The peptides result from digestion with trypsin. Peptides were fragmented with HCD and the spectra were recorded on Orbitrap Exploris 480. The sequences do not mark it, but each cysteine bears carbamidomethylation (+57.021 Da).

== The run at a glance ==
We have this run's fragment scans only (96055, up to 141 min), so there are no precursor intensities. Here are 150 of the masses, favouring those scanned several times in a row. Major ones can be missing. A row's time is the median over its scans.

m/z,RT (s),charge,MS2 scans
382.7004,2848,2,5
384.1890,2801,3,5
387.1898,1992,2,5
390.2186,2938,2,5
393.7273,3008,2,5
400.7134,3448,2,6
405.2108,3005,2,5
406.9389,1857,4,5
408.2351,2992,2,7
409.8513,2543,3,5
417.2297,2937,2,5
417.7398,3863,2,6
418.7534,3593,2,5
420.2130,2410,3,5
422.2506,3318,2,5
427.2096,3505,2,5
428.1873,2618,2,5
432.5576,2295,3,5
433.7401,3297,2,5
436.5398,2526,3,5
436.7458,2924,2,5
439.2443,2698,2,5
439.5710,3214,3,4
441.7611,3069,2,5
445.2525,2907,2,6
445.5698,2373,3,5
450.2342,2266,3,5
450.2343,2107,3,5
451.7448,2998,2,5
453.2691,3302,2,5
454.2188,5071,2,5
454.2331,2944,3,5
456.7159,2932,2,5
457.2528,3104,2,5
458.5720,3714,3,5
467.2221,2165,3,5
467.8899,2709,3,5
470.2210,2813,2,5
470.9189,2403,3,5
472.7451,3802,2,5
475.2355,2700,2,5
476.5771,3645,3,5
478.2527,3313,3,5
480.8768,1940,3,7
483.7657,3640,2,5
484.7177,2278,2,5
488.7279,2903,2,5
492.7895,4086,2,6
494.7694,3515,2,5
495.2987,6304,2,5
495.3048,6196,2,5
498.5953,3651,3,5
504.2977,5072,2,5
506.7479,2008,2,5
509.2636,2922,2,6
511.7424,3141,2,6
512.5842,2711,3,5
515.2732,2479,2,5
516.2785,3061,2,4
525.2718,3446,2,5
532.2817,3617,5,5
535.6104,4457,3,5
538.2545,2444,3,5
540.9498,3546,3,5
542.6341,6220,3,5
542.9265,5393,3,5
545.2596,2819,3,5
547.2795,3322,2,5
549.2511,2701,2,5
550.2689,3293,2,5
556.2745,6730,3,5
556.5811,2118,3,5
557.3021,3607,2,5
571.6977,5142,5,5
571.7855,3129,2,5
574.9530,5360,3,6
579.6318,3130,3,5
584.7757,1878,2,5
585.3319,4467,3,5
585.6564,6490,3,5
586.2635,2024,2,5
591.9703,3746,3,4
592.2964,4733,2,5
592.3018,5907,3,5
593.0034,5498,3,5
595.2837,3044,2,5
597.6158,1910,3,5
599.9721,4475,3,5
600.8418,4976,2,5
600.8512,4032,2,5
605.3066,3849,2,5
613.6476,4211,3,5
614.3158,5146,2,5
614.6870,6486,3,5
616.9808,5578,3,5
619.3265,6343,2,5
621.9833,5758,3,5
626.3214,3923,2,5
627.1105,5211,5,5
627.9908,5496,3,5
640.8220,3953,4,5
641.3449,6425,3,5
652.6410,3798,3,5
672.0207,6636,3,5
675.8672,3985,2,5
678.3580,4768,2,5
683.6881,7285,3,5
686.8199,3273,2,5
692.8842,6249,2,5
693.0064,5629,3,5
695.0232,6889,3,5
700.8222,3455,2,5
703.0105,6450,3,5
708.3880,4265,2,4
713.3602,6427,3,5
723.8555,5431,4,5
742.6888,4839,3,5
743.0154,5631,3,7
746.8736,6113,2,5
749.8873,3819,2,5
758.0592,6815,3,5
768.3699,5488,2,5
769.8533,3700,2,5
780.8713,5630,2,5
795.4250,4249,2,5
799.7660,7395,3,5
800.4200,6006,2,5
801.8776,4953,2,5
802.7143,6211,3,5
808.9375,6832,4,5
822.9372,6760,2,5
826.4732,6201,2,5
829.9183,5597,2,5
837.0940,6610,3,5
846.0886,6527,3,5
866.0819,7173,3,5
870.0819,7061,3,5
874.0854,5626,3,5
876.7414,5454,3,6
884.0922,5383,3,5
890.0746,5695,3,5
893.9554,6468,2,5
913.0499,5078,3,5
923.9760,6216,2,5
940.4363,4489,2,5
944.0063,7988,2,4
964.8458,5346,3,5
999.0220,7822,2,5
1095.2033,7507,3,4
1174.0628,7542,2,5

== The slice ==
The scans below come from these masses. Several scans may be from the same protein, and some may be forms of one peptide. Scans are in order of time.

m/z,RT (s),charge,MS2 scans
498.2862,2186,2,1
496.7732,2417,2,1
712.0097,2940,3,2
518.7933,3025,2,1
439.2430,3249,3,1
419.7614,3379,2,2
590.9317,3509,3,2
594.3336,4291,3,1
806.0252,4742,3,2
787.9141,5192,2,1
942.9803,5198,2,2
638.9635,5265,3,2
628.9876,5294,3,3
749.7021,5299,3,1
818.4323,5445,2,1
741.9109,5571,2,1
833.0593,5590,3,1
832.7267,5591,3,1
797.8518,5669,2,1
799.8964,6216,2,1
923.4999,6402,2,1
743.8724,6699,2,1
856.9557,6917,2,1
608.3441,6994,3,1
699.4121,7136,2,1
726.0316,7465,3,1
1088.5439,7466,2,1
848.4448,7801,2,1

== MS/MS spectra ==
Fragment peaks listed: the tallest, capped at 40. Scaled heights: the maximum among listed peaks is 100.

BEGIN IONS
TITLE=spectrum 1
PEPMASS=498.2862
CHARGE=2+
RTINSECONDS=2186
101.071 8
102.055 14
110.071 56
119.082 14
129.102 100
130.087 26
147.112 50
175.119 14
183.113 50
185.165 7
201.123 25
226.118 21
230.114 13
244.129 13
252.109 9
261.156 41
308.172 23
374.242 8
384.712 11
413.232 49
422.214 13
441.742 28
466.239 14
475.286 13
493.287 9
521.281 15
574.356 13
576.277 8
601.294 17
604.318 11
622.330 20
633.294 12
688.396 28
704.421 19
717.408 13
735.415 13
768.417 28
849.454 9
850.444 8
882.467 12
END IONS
Peptide candidates:
#1 LGHNVTINK (prob. 0.99)
Protein: DJ-1/PfpI domain-containing protein (pRL120599, Q1M3L5, Rhizobium johnstonii)
Marked peaks: 129.102 is y1-H2O | 110.071 is Imm-H | 147.112 is y1 | 183.113 is int. VT-H2O | 413.232 is y7++ | 261.156 is y2 | 441.742 is y8++ | 688.396 is y6 | 130.087 is y1-NH3 | 201.123 is int. VT | 308.172 is b3 | 622.330 is b6 | 521.281 is b5 | 422.214 is b4 | 735.415 is b7 | 244.129 is y2-NH3 | 574.356 is y5 | 475.286 is y4 | 717.408 is b7-H2O | 604.318 is b6-H2O | 252.109 is int. HN | 849.454 is b8 | 493.287 is a5 | 374.242 is y3

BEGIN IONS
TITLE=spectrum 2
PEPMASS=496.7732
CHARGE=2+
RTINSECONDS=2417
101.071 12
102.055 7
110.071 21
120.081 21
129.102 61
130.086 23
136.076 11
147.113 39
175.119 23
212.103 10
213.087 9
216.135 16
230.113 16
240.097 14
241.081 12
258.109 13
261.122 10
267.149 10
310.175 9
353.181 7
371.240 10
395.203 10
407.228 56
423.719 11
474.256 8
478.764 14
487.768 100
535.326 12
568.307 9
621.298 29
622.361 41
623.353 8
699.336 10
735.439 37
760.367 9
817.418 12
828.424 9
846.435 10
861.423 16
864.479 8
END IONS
Peptide candidates: unidentified

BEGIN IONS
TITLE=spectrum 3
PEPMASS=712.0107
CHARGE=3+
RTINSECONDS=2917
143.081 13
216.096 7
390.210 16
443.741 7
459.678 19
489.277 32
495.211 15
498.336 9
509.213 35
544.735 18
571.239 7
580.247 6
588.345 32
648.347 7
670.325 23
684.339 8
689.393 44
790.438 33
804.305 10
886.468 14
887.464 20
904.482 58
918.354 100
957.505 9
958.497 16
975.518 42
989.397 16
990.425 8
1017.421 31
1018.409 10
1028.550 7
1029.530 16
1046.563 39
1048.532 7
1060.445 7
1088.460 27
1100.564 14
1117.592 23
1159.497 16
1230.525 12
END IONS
Peptide candidates: not identified

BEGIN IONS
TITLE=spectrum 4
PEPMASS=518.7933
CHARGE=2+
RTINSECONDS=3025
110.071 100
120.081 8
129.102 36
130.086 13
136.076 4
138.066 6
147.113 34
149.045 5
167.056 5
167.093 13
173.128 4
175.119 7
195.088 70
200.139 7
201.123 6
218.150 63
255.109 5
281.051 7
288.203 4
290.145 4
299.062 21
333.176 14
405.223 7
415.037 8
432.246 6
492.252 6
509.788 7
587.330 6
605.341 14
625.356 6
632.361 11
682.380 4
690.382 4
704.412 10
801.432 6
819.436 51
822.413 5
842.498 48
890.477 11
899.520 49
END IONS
Peptide candidates:
#1 HGPISLVDAK (prob. 0.99)
Protein: Glucosamine--fructose-6-phosphate aminotransferase [isomerizing] (pRL120250, Q1M4K9, Rhizobium johnstonii)
Marked peaks: 110.071 is Imm-H | 195.088 is b2 | 218.150 is y2 | 819.436 is b8 | 899.520 is y9 | 842.498 is y8 | 129.102 is y1-H2O | 147.113 is y1 | 333.176 is y3 | 605.341 is b6 | 130.086 is y1-NH3 | 167.093 is a2 | 632.361 is y6 | 890.477 is b9 | 704.412 is b7 | 405.223 is b4 | 509.788 is precursor-H2O++ | 200.139 is y2-H2O | 432.246 is y4 | 625.356 is int. PISLVD | 201.123 is y2-NH3 | 492.252 is b5 | 801.432 is b8-H2O | 587.330 is b6-H2O

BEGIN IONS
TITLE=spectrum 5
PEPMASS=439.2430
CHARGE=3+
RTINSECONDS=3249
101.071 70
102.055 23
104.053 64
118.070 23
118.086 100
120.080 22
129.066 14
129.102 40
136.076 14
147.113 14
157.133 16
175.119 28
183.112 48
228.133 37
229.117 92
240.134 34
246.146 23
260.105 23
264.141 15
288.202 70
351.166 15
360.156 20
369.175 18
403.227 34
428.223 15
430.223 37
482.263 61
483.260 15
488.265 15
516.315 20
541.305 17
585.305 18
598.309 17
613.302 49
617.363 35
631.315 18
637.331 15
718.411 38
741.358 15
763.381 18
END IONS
Peptide candidates: not identified

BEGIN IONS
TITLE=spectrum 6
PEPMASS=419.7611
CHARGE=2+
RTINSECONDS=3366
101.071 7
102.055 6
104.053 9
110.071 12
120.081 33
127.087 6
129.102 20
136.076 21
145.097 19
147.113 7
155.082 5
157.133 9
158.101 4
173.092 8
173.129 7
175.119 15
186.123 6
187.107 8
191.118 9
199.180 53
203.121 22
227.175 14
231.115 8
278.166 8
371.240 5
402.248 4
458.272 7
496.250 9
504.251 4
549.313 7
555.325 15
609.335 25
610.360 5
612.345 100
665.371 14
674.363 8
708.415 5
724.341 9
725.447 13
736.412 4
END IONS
Peptide candidates:
#1 LLGPSPVR (prob. 0.90)
Protein: Cytochrome c-type biogenesis protein (cycH, Q1MJC9, Rhizobium johnstonii)
Marked peaks: 612.345 is y6 | 199.180 is a2 | 555.325 is y5 | 175.119 is y1 | 227.175 is b2 | 278.166 is y5++ | 458.272 is y4 | 127.087 is int. GP-CO | 371.240 is y3 | 155.082 is int. GP

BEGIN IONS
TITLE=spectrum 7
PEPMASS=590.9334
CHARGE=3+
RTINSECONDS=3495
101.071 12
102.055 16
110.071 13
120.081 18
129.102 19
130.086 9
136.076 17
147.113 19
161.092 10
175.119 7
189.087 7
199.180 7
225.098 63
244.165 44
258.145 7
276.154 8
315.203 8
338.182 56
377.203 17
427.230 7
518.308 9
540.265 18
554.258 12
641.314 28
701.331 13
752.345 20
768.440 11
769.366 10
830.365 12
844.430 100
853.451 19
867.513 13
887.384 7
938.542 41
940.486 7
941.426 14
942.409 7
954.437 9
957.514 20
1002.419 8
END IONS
Peptide candidates:
#1 TSLHDFEGDQTYTEK (prob. 0.99)
Protein: DJ-1/PfpI domain-containing protein (pRL120599, Q1M3L5, Rhizobium johnstonii)
Marked peaks: 338.182 is int. SLH | 641.314 is y5 | 752.345 is y6-NH3 | 129.102 is y1-H2O | 147.113 is y1 | 540.265 is y4 | 120.081 is Imm-F | 136.076 is Imm-Y | 377.203 is y3 | 102.055 is Imm-E | 941.426 is y8 | 701.331 is b6 | 110.071 is Imm-H | 554.258 is b5 | 101.071 is Imm-Q | 830.365 is b7 | 769.366 is y6 | 161.092 is a2 | 130.086 is y1-NH3 | 1002.419 is b9 | 276.154 is y2 | 189.087 is b2 | 258.145 is y2-H2O | 887.384 is b8

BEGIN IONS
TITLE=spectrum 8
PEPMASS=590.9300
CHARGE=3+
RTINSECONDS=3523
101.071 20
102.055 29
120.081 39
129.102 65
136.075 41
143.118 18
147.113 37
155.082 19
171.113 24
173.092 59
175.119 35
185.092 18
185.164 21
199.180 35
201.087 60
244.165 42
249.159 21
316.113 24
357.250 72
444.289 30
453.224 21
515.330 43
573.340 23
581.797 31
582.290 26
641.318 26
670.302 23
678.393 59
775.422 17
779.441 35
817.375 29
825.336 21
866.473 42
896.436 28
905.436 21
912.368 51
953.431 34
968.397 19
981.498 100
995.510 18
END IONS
Peptide candidates:
#1 TSLHDFEGDQTYTEK (prob. 0.60)
Protein: DJ-1/PfpI domain-containing protein (pRL120599, Q1M3L5, Rhizobium johnstonii), if the peptide is right
Marked peaks: 129.102 is y1-H2O | 136.075 is Imm-Y | 120.081 is Imm-F | 147.113 is y1 | 102.055 is Imm-E | 641.318 is y5 | 101.071 is Imm-Q
Likely also present: AEDSTYAGIVR [z=2] - 175.119 is y1 | 201.087 is b2 | 316.113 is b3 | 444.289 is y4 | 515.330 is y5 | 678.393 is y6 | 779.441 is y7 | 866.473 is y8 | 981.498 is y9

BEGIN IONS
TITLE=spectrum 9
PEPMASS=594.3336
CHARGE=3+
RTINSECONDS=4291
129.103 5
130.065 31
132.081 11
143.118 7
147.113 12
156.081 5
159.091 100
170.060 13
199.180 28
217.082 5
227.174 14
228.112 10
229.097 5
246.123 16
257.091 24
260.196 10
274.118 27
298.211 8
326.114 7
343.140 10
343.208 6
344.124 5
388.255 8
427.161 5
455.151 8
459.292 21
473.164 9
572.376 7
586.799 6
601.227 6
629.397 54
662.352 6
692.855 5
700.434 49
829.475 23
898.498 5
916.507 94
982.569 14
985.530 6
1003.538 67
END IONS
Peptide candidates:
#1 LIAVSADEPAETLKPAR (prob. 0.90)
Protein: Cytochrome c-type biogenesis protein (cycH, Q1MJC9, Rhizobium johnstonii)
Marked peaks: 199.180 is a2 | 982.569 is y9 | 227.174 is b2 | 298.211 is b3 | 343.208 is y3 | 692.855 is y13++
Likely also present: WSSEAGLAQLK [z=2] - 147.113 is y1 | 260.196 is y2 | 274.118 is b2 | 388.255 is y3 | 459.292 is y4 | 572.376 is y5 | 629.397 is y6 | 700.434 is y7 | 829.475 is y8 | 916.507 is y9 | 1003.538 is y10

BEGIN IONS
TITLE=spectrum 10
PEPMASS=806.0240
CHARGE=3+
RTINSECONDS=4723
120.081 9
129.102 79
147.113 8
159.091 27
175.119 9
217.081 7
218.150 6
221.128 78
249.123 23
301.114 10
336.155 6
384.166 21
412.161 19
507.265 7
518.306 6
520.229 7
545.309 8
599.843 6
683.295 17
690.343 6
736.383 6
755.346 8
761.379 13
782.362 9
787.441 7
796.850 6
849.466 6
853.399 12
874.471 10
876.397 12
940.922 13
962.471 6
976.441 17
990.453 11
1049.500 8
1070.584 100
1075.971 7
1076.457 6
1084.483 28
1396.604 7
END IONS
Peptide candidates:
#1 TFSEAENQLDQYHAVYCAGGR (prob. 0.99)
Protein: DJ-1/PfpI domain-containing protein (pRL120599, Q1M3L5, Rhizobium johnstonii)
Marked peaks: 221.128 is a2 | 1084.483 is y19++ | 249.123 is b2 | 683.295 is y6 | 976.441 is y17++ | 940.922 is y16++ | 876.397 is y15++ | 853.399 is y8 | 990.453 is y9 | 120.081 is Imm-F | 175.119 is y1 | 782.362 is y7 | 755.346 is y13++ | 1075.971 is y19-NH3++ | 1396.604 is y12 | 520.229 is y5 | 217.081 is int. SE | 336.155 is b3

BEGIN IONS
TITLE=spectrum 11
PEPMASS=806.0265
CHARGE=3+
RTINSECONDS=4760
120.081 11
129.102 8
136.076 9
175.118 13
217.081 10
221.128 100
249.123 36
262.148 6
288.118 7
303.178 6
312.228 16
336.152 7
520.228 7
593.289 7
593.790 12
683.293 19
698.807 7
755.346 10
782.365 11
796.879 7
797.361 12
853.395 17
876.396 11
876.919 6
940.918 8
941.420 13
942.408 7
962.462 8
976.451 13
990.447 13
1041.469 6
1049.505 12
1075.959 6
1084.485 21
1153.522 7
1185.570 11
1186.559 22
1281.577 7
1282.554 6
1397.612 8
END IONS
The same precursor as scan 10. The peaks in common include scan 10's y6, y7, y8, y9, y13++, y15++, y16++ and y19++.
Peptide candidates:
#1 TFSEAENQLDQYHAVYCAGGR (prob. 0.99)
Protein: DJ-1/PfpI domain-containing protein (pRL120599, Q1M3L5, Rhizobium johnstonii)
Marked peaks: 221.128 is a2 | 249.123 is b2 | 1084.485 is y19++ | 683.293 is y6 | 853.395 is y8 | 941.420 is y16++ 13C | 990.447 is y9 | 175.118 is y1 | 876.396 is y15++ | 782.365 is y7 | 120.081 is Imm-F | 755.346 is y13++ | 217.081 is int. SE | 136.076 is Imm-Y | 940.918 is y16++ | 1281.577 is y11 | 520.228 is y5 | 698.807 is y12++ | 1153.522 is y10 | 288.118 is int. SEA | 336.152 is b3 | 1075.959 is y19-NH3++

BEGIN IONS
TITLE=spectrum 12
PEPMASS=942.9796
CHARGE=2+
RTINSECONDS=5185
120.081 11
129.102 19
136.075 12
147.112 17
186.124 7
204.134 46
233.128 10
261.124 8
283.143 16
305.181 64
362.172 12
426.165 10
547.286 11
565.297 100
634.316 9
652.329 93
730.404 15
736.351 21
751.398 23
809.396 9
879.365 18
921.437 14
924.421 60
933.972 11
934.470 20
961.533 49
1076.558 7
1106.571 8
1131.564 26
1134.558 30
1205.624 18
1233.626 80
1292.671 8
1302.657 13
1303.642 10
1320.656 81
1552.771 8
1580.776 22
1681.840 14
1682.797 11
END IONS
Peptide candidates:
#1 FYDLNRDPIVSPYTGK (prob. 0.99)
Protein: TIGR02300 family protein (RL0109, Q1MN55, Rhizobium johnstonii)
Marked peaks: 565.297 is y5 | 652.329 is y6 | 1320.656 is b11 | 1233.626 is b10 | 305.181 is y3 | 924.421 is b7 | 961.533 is y9 | 204.134 is y2 | 1134.558 is b9 | 751.398 is y7 | 1580.776 is b13 | 934.470 is precursor-NH3++ | 129.102 is y1-H2O | 1205.624 is a10 | 147.112 is y1 | 283.143 is a2 | 730.404 is y13++ | 1302.657 is b11-H2O | 136.075 is Imm-Y | 362.172 is int. PYT | 547.286 is y5-H2O | 120.081 is Imm-F | 933.972 is precursor-H2O++ | 1303.642 is b11-NH3 | 233.128 is int. PY-CO | 426.165 is b3 | 809.396 is b6 | 634.316 is y6-H2O | 261.124 is int. PY | 1552.771 is a13 | 186.124 is y2-H2O | 1076.558 is y10

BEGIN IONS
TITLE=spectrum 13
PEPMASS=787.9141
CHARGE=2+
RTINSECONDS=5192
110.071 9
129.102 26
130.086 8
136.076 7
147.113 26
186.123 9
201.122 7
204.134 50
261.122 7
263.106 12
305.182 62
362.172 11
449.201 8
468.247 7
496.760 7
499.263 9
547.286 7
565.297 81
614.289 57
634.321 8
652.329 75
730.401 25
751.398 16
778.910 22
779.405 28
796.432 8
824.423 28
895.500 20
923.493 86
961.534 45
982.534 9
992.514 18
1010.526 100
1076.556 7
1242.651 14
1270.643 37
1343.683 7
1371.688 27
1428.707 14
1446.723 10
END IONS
Relative to scan 12, the neutral mass is about 310.13 Da lighter. Recurring here: scan 12's y2, y3, y5, y6, y7, y9, y10 and y13++. Shifted by that mass: that scan's b6 to 499.263 (b4 here), b7 to 614.289 (b5 here), b9 to 824.423 (b7 here), b10 to 923.493 (b8 here), b11 to 1010.526 (b9 here).
Peptide candidates:
#1 DLNRDPIVSPYTGK (prob. 0.99)
Protein: TIGR02300 family protein (RL0109, Q1MN55, Rhizobium johnstonii)
Marked peaks: 1010.526 is b9 | 923.493 is b8 | 565.297 is y5 | 652.329 is y6 | 305.182 is y3 | 614.289 is b5 | 204.134 is y2 | 961.534 is y9 | 1270.643 is b11 | 824.423 is b7 | 779.405 is precursor-NH3++ | 1371.688 is b12 | 129.102 is y1-H2O | 147.113 is y1 | 730.401 is y13++ | 778.910 is precursor-H2O++ | 895.500 is a8 | 992.514 is b9-H2O | 751.398 is y7 | 1428.707 is b13 | 1242.651 is a11 | 362.172 is int. PYT | 499.263 is b4 | 982.534 is a9 | 186.123 is y2-H2O | 634.321 is y6-H2O | 130.086 is y1-NH3 | 449.201 is int. SPYT | 796.432 is a7 | 468.247 is y4 | 496.760 is b9-H2O++ | 261.122 is int. PY | 136.076 is Imm-Y | 1076.556 is y10 | 201.122 is a2 | 547.286 is y5-H2O

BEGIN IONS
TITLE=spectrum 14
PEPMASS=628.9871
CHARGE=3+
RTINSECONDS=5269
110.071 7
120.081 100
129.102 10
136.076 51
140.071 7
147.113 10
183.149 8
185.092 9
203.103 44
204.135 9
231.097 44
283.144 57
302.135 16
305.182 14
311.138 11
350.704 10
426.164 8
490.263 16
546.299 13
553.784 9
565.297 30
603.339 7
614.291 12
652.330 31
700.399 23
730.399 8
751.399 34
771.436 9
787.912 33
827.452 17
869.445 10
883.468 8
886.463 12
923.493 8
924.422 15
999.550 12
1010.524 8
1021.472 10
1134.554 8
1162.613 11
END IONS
Same neutral mass as scan 12, in a different charge state. Recurring here: scan 12's b9, y1, y2, y3, y5, y6, y7 and y13++.
Peptide candidates:
#1 FYDLNRDPIVSPYTGK (prob. 0.99)
Protein: TIGR02300 family protein (RL0109, Q1MN55, Rhizobium johnstonii)
Marked peaks: 120.081 is Imm-F | 283.144 is a2 | 136.076 is Imm-Y | 751.399 is y7 | 787.912 is y14++ | 652.330 is y6 | 565.297 is y5 | 924.422 is b7 | 305.182 is y3 | 311.138 is b2 | 147.113 is y1 | 1021.472 is b8 | 129.102 is y1-H2O | 869.445 is y15++ | 185.092 is int. SP | 204.135 is y2 | 426.164 is b3 | 1134.554 is b9 | 730.399 is y13++
Likely also present: TEALGLHYLDAPISGGAAK [z=3] - 231.097 is b2 | 302.135 is b3 | 490.263 is y6 | 700.399 is y8 | 771.436 is y9 | 886.463 is y10 | 999.550 is y11 | 1162.613 is y12

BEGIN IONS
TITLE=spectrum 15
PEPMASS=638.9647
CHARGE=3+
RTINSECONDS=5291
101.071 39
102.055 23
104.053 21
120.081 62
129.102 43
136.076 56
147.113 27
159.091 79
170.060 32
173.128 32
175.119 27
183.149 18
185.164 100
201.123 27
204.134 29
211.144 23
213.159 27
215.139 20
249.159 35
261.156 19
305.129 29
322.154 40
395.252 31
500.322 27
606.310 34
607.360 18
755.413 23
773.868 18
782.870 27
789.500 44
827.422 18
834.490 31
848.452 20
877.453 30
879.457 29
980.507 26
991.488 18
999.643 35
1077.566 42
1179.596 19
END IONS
Peptide candidates: no peptide assigned

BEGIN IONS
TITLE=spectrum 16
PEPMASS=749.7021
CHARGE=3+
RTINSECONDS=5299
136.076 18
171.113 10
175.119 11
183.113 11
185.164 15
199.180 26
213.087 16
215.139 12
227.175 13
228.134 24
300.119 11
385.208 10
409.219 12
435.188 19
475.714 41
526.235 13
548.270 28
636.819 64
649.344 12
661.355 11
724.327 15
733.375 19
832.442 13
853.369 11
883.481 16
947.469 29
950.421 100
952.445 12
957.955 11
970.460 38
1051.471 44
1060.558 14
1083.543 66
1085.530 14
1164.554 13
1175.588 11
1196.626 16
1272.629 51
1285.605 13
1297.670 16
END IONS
Peptide candidates:
#1 ELDRDLNGGLITPEEADYAR (prob. 0.90)
Protein: Cytochrome c-type biogenesis protein (cycH, Q1MJC9, Rhizobium johnstonii)
Marked peaks: 950.421 is y8 | 1083.543 is b10 | 1051.471 is y9 | 475.714 is y8++ | 970.460 is b9 | 199.180 is int. LI-CO | 136.076 is Imm-Y | 1297.670 is b12 | 1196.626 is b11 | 724.327 is y6 | 227.175 is int. LI | 1164.554 is y10 | 526.235 is y9++ | 215.139 is a2 | 409.219 is y3 | 952.445 is b9-H2O | 649.344 is b12++ | 853.369 is y7 | 175.119 is y1 | 171.113 is int. GL
Likely also present: LNPDIDVAISDAEK [z=2] - 228.134 is b2 | 733.375 is y7 | 832.442 is y8 | 947.469 is y9 | 1060.558 is y10 | 1272.629 is y12

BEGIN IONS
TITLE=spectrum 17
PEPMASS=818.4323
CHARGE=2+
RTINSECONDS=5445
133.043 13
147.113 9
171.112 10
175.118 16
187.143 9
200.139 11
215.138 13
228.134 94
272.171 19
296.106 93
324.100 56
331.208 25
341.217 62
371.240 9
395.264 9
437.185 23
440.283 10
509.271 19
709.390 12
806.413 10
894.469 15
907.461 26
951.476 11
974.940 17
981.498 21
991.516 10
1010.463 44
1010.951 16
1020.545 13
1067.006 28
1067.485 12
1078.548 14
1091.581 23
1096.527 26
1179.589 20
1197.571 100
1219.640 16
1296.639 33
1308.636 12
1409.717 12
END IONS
Peptide candidates:
#1 ITLETSYDQTIVPR (prob. 0.90)
Protein: Uncharacterized protein (RL3080, Q1MEQ7, Rhizobium johnstonii)
Marked peaks: 1179.589 is y10 | 272.171 is y2 | 175.118 is y1 | 1078.548 is y9 | 215.138 is b2 | 1308.636 is y11 | 991.516 is y8 | 187.143 is a2 | 371.240 is y3
Likely also present: CYIACEDTSHQAITNFVDGVR [z=3] - 324.100 is b2 | 331.208 is y3 | 437.185 is b3 | 806.413 is y7 | 907.461 is y8 | 1020.545 is y9 | 1091.581 is y10 | 1219.640 is y11

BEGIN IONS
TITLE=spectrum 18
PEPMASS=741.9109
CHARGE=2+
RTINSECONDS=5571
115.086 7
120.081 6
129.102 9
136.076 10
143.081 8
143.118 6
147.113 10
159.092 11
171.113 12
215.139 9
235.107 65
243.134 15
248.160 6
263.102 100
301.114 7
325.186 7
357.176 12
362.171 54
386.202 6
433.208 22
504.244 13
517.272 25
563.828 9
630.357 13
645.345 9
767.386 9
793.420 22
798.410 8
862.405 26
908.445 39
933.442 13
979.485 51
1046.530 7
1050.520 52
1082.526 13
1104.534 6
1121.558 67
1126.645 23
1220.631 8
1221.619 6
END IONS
Peptide candidates:
#1 LENPGNDVAVLITK (prob. 0.90)
Protein: Cytochrome c-type biogenesis protein (cycH, Q1MJC9, Rhizobium johnstonii)
Marked peaks: 1126.645 is y11 | 243.134 is b2 | 357.176 is b3 | 147.113 is y1 | 129.102 is y1-H2O | 215.139 is a2 | 563.828 is y11++ | 248.160 is y2
Likely also present: DFVAAADYLNQQK [z=2] - 263.102 is b2 | 362.171 is b3 | 433.208 is b4 | 504.244 is b5 | 517.272 is y4 | 630.357 is y5 | 793.420 is y6 | 908.445 is y7 | 979.485 is y8 | 1050.520 is y9 | 1121.558 is y10 | 1220.631 is y11

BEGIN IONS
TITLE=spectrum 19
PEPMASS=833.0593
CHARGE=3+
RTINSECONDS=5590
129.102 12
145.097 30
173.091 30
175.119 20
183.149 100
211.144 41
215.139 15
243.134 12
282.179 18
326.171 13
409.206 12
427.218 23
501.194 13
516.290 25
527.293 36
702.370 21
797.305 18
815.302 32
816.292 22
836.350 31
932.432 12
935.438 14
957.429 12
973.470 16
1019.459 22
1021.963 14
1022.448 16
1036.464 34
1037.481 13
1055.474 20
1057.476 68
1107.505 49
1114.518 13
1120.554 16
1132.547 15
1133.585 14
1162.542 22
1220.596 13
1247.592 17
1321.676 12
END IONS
Peptide candidates:
#1 ATPIAETEIEGHDLSDDWGAAAAR via the M+1 peak (prob. 0.90)
Protein: Uncharacterized protein (RL3080, Q1MEQ7, Rhizobium johnstonii)
Marked peaks: 1057.476 is y20++ | 145.097 is a2 | 173.091 is b2 | 516.290 is y6 | 1019.459 is y10 | 1162.542 is y22++ | 702.370 is y7 | 175.119 is y1 | 1132.547 is y11 | 1021.963 is y19++ | 1114.518 is y11-H2O | 957.429 is y18++ | 409.206 is y8++ | 932.432 is y9

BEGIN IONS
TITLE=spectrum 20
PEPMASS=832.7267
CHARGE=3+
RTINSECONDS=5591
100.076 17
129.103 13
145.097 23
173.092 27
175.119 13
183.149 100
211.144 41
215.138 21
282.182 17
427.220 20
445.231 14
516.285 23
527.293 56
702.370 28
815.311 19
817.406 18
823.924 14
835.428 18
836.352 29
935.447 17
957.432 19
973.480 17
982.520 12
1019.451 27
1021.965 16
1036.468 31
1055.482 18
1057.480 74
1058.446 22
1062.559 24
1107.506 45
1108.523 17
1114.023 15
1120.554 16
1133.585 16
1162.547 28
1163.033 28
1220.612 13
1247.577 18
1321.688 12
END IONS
Peptide candidates:
#1 ATPIAETEIEGHDLSDDWGAAAAR (prob. 0.90)
Protein: Uncharacterized protein (RL3080, Q1MEQ7, Rhizobium johnstonii)
Marked peaks: 1057.480 is y20++ | 1162.547 is y22++ | 702.370 is y7 | 1019.451 is y10 | 173.092 is b2 | 145.097 is a2 | 516.285 is y6 | 957.432 is y18++ | 1247.577 is y12 | 817.406 is y8 | 282.182 is int. PIA | 1021.965 is y19++ | 1114.023 is y21++ | 175.119 is y1

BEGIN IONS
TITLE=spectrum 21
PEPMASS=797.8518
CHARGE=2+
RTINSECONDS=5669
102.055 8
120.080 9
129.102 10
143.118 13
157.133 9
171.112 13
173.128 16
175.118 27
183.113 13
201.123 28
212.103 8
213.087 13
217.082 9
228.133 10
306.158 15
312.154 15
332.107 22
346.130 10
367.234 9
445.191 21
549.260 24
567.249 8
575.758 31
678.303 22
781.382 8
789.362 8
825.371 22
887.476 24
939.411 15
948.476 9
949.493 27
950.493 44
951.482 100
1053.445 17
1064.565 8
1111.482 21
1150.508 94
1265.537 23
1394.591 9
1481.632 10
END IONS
Peptide candidates:
#1 LSEDPNNFEGWMR (prob. 0.99)
Protein: Cytochrome c-type biogenesis protein (cycH, Q1MJC9, Rhizobium johnstonii)
Marked peaks: 1150.508 is y9 | 575.758 is y9++ | 201.123 is b2 | 175.118 is y1 | 549.260 is y4 | 1265.537 is y10 | 825.371 is y6 | 678.303 is y5 | 332.107 is int. SED | 445.191 is b4 | 1053.445 is y8 | 173.128 is a2 | 939.411 is y7 | 306.158 is y2 | 312.154 is b3-H2O | 213.087 is int. DP | 183.113 is b2-H2O | 120.080 is Imm-F | 1394.591 is y11 | 217.082 is int. SE | 567.249 is y9-NH3++ | 102.055 is Imm-E | 212.103 is int. PN

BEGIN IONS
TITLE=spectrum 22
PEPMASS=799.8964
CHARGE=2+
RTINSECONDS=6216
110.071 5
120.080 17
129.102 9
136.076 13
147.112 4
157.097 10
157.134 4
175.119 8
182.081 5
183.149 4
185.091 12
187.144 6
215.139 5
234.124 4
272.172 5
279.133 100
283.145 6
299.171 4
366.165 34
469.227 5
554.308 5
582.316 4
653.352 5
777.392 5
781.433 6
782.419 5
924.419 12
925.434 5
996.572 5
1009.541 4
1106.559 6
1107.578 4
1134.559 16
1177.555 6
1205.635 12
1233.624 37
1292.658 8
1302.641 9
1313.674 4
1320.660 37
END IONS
Against scan 14, the neutral mass is about 286.16 Da lighter. The peaks in common include that scan's b7 and b9. Moved by the same mass: that scan's y5 to 279.133 (y2 here), y6 to 366.165 (y3 here).
Peptide candidates:
#1 FYDLNRDPIVSPY (prob. 0.85)
Protein: TIGR02300 family protein (RL0109, Q1MN55, Rhizobium johnstonii)
Marked peaks: 279.133 is y2 | 1233.624 is b10 | 1320.660 is b11 | 366.165 is y3 | 120.080 is Imm-F | 1134.559 is b9 | 136.076 is Imm-Y | 185.091 is int. SP | 1205.635 is a10 | 924.419 is b7 | 157.097 is int. SP-CO | 1302.641 is b11-H2O | 1292.658 is a11 | 1106.559 is a9 | 283.145 is a2 | 182.081 is y1

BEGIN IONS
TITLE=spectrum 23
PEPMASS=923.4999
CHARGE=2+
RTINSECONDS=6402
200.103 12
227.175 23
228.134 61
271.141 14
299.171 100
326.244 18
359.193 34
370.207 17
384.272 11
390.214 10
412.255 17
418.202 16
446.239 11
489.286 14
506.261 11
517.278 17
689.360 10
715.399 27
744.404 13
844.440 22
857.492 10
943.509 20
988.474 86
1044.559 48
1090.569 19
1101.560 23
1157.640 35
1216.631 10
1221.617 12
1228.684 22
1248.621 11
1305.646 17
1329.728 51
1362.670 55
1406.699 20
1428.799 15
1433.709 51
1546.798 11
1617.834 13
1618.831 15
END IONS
Peptide candidates:
#1 AAGAFVTAITVEPESALAK (prob. 0.99)
Protein: Glucosamine--fructose-6-phosphate aminotransferase [isomerizing] (pRL120250, Q1M4K9, Rhizobium johnstonii)
Marked peaks: 1329.728 is y13 | 1044.559 is y10 | 1157.640 is y11 | 715.399 is y7 | 1228.684 is y12 | 844.440 is y8 | 943.509 is y9 | 517.278 is b6 | 1428.799 is y14 | 489.286 is a6 | 271.141 is b4 | 200.103 is b3 | 689.360 is b8
Likely also present: VQAIAGGFLPEGGAAFPDK [z=2] - 228.134 is b2 | 299.171 is b3 | 359.193 is y3 | 412.255 is b4 | 506.261 is y4 | 744.404 is b8 | 857.492 is b9 | 988.474 is y10 | 1101.560 is y11 | 1248.621 is y12 | 1305.646 is y13 | 1362.670 is y14 | 1433.709 is y15 | 1546.798 is y16 | 1617.834 is y17

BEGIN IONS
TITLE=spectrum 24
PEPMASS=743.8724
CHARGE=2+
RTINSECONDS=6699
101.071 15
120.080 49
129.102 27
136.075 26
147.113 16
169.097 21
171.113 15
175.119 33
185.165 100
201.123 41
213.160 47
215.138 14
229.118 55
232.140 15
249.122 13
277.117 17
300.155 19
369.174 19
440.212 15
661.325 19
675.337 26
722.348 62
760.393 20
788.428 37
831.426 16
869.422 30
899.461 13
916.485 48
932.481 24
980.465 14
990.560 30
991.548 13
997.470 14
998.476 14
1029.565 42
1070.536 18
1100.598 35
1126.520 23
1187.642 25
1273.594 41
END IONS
Peptide candidates:
#1 VIFEQFPYWEK via the M+1 peak (prob. 0.99)
Protein: Glucosamine--fructose-6-phosphate aminotransferase [isomerizing] (pRL120250, Q1M4K9, Rhizobium johnstonii)
Marked peaks: 185.165 is a2 | 722.348 is y5 | 120.080 is Imm-F | 213.160 is b2 | 1273.594 is y9 | 869.422 is y6 | 129.102 is y1-H2O | 136.075 is Imm-Y | 1126.520 is y8 | 147.113 is y1 | 101.071 is Imm-Q | 998.476 is y7 13C | 980.465 is y7-NH3 | 997.470 is y7

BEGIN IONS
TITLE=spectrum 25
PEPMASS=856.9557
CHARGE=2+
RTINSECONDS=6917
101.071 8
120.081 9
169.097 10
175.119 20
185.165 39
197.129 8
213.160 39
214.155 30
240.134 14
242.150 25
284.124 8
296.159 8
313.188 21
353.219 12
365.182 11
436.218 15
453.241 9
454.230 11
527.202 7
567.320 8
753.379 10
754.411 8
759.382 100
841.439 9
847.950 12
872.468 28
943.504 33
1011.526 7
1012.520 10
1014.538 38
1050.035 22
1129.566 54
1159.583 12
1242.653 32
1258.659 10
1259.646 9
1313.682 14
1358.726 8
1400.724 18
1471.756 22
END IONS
Peptide candidates:
#1 QLASALDAALPGMIADR (prob. 0.99)
Protein: Glucosamine--fructose-6-phosphate aminotransferase [isomerizing] (pRL120250, Q1M4K9, Rhizobium johnstonii)
Marked peaks: 759.382 is y7 | 1129.566 is y11 | 1014.538 is y10 | 943.504 is y9 | 1242.653 is y12 | 214.155 is a2 | 872.468 is y8 | 242.150 is b2 | 1471.756 is y15 | 313.188 is b3 | 175.119 is y1 | 1400.724 is y14 | 1313.682 is y13 | 353.219 is int. AALP | 847.950 is precursor-H2O++ | 454.230 is b5-NH3 | 753.379 is b8-NH3 | 841.439 is b9 | 453.241 is b5-H2O | 296.159 is b3-NH3 | 101.071 is a1

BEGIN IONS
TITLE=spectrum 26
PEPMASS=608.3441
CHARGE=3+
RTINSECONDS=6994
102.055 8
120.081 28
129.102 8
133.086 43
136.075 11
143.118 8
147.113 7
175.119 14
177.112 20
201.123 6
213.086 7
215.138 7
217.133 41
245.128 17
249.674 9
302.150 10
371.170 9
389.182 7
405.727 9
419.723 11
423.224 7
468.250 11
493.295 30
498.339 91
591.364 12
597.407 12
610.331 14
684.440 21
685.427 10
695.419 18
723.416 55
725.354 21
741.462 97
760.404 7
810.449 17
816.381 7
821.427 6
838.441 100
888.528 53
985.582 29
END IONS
Peptide candidates:
#1 DPGRIEGLPFGSVPLIR (prob. 0.99)
Protein: Uncharacterized protein (RL3080, Q1MEQ7, Rhizobium johnstonii)
Marked peaks: 838.441 is b8 | 741.462 is y7 | 498.339 is y4 | 888.528 is y8 | 217.133 is int. PF-CO | 493.295 is y9++ | 985.582 is y9 | 120.081 is Imm-F | 725.354 is b7 | 684.440 is y6 | 810.449 is a8 | 245.128 is int. PF | 175.119 is y1 | 610.331 is int. PGRIEG | 597.407 is y5 | 419.723 is b8++ | 468.250 is b9++ | 302.150 is int. PFG | 249.674 is y4++ | 102.055 is Imm-E | 213.086 is b2 | 389.182 is int. PFGS

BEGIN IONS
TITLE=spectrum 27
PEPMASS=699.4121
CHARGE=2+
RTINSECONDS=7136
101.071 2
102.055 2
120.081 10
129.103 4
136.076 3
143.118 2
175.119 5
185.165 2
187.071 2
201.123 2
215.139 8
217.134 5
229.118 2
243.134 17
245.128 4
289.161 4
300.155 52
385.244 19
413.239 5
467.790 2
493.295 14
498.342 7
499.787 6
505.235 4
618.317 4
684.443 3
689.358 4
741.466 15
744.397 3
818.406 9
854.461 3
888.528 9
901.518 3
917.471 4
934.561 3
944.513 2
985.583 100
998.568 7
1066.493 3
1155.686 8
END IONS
Relative to scan 26, this peptide measures about 425.20 Da lighter. Shared peaks include scan 26's y1, y4, y6, y7, y8, y9 and y9++. Shifted by that mass: that scan's b7 to 300.155 (b3 here), b8 to 413.239 (b4 here).
Peptide candidates:
#1 IEGLPFGSVPLIR (prob. 0.99)
Protein: Uncharacterized protein (RL3080, Q1MEQ7, Rhizobium johnstonii)
Marked peaks: 985.583 is y9 | 300.155 is b3 | 385.244 is a4 | 243.134 is b2 | 741.466 is y7 | 493.295 is y9++ | 120.081 is Imm-F | 888.528 is y8 | 215.139 is a2 | 1155.686 is y11 | 498.342 is y4 | 413.239 is b4 | 175.119 is y1 | 217.134 is int. PF-CO | 245.128 is int. PF | 684.443 is y6 | 102.055 is Imm-E | 187.071 is int. EG
Likely also present: YEGYGPGGTAIIVEALTDNR [z=3] - 289.161 is y2 | 505.235 is y4 | 618.317 is y5 | 689.358 is y6 | 917.471 is y8

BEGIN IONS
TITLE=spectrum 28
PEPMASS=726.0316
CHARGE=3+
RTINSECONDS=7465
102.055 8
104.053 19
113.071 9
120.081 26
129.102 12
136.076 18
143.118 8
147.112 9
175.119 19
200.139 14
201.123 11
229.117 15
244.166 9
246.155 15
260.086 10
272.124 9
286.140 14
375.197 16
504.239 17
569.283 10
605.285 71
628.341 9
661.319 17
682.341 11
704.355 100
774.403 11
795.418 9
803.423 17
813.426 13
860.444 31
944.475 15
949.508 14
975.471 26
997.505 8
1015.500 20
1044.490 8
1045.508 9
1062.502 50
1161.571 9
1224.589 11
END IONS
Peptide candidates:
#1 LDGLAETLMAVSDGVVTEEAR (prob. 0.99)
Protein: Cytochrome c-type biogenesis protein (cycH, Q1MJC9, Rhizobium johnstonii)
Marked peaks: 704.355 is y6 | 605.285 is y5 | 1062.502 is y10 | 860.444 is y8 | 975.471 is y9 | 1015.500 is b10 | 104.053 is Imm-M | 175.119 is y1 | 803.423 is y7 | 504.239 is y4 | 375.197 is y3 | 944.475 is b9 | 229.117 is b2 | 246.155 is y2 | 286.140 is b3 | 813.426 is b8 | 201.123 is a2 | 260.086 is int. SDG | 1161.571 is y11 | 272.124 is int. DGV | 795.418 is b8-H2O | 997.505 is b10-H2O | 102.055 is Imm-E | 1044.490 is y10-H2O

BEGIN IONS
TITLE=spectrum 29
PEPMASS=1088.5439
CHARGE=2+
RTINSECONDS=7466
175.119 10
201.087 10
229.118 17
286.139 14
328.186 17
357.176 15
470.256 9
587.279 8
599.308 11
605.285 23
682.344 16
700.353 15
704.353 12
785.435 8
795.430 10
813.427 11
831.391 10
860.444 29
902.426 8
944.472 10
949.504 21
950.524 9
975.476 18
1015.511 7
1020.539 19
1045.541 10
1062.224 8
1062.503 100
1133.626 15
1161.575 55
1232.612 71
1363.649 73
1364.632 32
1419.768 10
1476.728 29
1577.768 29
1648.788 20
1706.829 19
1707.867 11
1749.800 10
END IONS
Same neutral mass as scan 28, at another charge and at about the same time. Recurring here: scan 28's b10, y1, y5, y6, y8, y9, y10 and y11.
Peptide candidates:
#1 LDGLAETLMAVSDGVVTEEAR (prob. 0.98)
Protein: Cytochrome c-type biogenesis protein (cycH, Q1MJC9, Rhizobium johnstonii)
Marked peaks: 1062.503 is y10 | 1363.649 is y13 | 1232.612 is y12 | 1161.575 is y11 | 860.444 is y8 | 1577.768 is y15 | 1476.728 is y14 | 605.285 is y5 | 1706.829 is y16 | 975.476 is y9 | 229.118 is b2 | 682.344 is b7-H2O | 357.176 is int. DGLA | 700.353 is b7 | 286.139 is b3 | 704.353 is y6 | 813.427 is b8 | 599.308 is b6 | 795.430 is b8-H2O | 201.087 is int. AE | 175.119 is y1 | 944.472 is b9 | 470.256 is b5 | 587.279 is y5-H2O | 785.435 is a8 | 1015.511 is b10

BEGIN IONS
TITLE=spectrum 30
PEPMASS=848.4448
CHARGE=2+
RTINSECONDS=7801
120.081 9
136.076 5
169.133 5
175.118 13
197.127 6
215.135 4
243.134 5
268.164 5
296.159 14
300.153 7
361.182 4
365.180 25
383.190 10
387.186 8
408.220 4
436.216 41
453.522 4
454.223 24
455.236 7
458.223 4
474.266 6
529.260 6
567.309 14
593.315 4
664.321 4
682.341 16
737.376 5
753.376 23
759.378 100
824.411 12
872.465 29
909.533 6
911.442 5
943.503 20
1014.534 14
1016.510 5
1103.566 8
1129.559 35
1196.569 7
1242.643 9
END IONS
Against scan 25, the neutral mass is about 17.02 Da lighter. The peaks in common include that scan's y1, y7, y8, y9, y10, y11 and y12. Moved by the same mass: that scan's b3 to 296.159, b9 to 824.411.
Peptide candidates:
#1 (-17.03)-QLASALDAALPGMIADR (prob. 0.99)
Protein: Glucosamine--fructose-6-phosphate aminotransferase [isomerizing] (pRL120250, Q1M4K9, Rhizobium johnstonii)
Marked peaks: 759.378 is y7 | 436.216 is b5-H2O | 1129.559 is y11 | 872.465 is y8 | 365.180 is b4-H2O | 454.223 is b5 | 753.376 is b8 | 943.503 is y9 | 682.341 is b7 | 1014.534 is y10 | 567.309 is b6 | 296.159 is b3 | 175.118 is y1 | 824.411 is b9 | 383.190 is b4 | 1242.643 is y12 | 387.186 is int. SALD | 300.153 is int. ALD | 474.266 is y4 | 197.127 is a2 | 268.164 is a3 | 664.321 is b7-H2O | 361.182 is y3

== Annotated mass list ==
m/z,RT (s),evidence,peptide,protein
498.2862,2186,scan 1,LGHNVTINK,DJ-1/PfpI domain-containing protein (Q1M3L5)
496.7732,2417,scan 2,unknown,-
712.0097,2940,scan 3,unknown,-
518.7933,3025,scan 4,HGPISLVDAK,Glucosamine--fructose-6-phosphate aminotransferase [isomerizing] (Q1M4K9)
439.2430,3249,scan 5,unknown,-
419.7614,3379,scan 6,LLGPSPVR,cycH
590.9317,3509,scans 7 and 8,TSLHDFEGDQTYTEK,DJ-1/PfpI domain-containing protein (Q1M3L5)
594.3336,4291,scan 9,LIAVSADEPAETLKPAR,cycH
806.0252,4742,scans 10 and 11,TFSEAENQLDQYHAVYCAGGR,DJ-1/PfpI domain-containing protein (Q1M3L5)
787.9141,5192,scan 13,DLNRDPIVSPYTGK,TIGR02300 family protein (Q1MN55)
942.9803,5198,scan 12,FYDLNRDPIVSPYTGK,TIGR02300 family protein (Q1MN55)
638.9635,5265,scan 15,unknown,-
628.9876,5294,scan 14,FYDLNRDPIVSPYTGK,TIGR02300 family protein (Q1MN55)
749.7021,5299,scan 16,ELDRDLNGGLITPEEADYAR,cycH
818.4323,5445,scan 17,ITLETSYDQTIVPR,Uncharacterized protein (Q1MEQ7)
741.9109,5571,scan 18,LENPGNDVAVLITK,cycH
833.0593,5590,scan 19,ATPIAETEIEGHDLSDDWGAAAAR via the M+1 peak,Uncharacterized protein (Q1MEQ7)
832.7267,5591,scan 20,ATPIAETEIEGHDLSDDWGAAAAR,Uncharacterized protein (Q1MEQ7)
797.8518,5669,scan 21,LSEDPNNFEGWMR,cycH
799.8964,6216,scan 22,FYDLNRDPIVSPY,TIGR02300 family protein (Q1MN55)
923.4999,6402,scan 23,AAGAFVTAITVEPESALAK,Glucosamine--fructose-6-phosphate aminotransferase [isomerizing] (Q1M4K9)
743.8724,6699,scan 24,VIFEQFPYWEK via the M+1 peak,Glucosamine--fructose-6-phosphate aminotransferase [isomerizing] (Q1M4K9)
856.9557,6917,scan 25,QLASALDAALPGMIADR,Glucosamine--fructose-6-phosphate aminotransferase [isomerizing] (Q1M4K9)
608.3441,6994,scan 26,DPGRIEGLPFGSVPLIR,Uncharacterized protein (Q1MEQ7)
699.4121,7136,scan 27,IEGLPFGSVPLIR,Uncharacterized protein (Q1MEQ7)
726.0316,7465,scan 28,LDGLAETLMAVSDGVVTEEAR,cycH
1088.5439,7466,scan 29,LDGLAETLMAVSDGVVTEEAR,cycH
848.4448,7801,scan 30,(-17.03)-QLASALDAALPGMIADR,Glucosamine--fructose-6-phosphate aminotransferase [isomerizing] (Q1M4K9)

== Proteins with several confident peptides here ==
- Scans 1, 7, 10 and 11: 3 peptides of DJ-1/PfpI domain-containing protein (pRL120599, Q1M3L5, Rhizobium johnstonii). These scans cover residues 48-92 of its 197 residues. Scan 8 may belong here too.
- Scans 4, 23, 24, 25 and 30: 4 peptides of Glucosamine--fructose-6-phosphate aminotransferase [isomerizing] (pRL120250, Q1M4K9, Rhizobium johnstonii). These scans cover residues 7-17, 102-120, 167-183 and 223-232 of its 317 residues.
- Scans 6, 9, 16, 18, 21, 28 and 29: 6 peptides of Cytochrome c-type biogenesis protein (cycH, Q1MJC9, Rhizobium johnstonii). These scans cover residues 46-65, 72-88, 126-139, 180-208 and 322-334 of its 385 residues.
- Scans 12, 13, 14 and 22: 3 peptides of TIGR02300 family protein (RL0109, Q1MN55, Rhizobium johnstonii). These scans cover residues 19-34 of its 127 residues.
- Scans 17, 19, 20, 26 and 27: 4 peptides of Uncharacterized protein (RL3080, Q1MEQ7, Rhizobium johnstonii). These scans cover residues 98-111 and 259-299 of its 310 residues.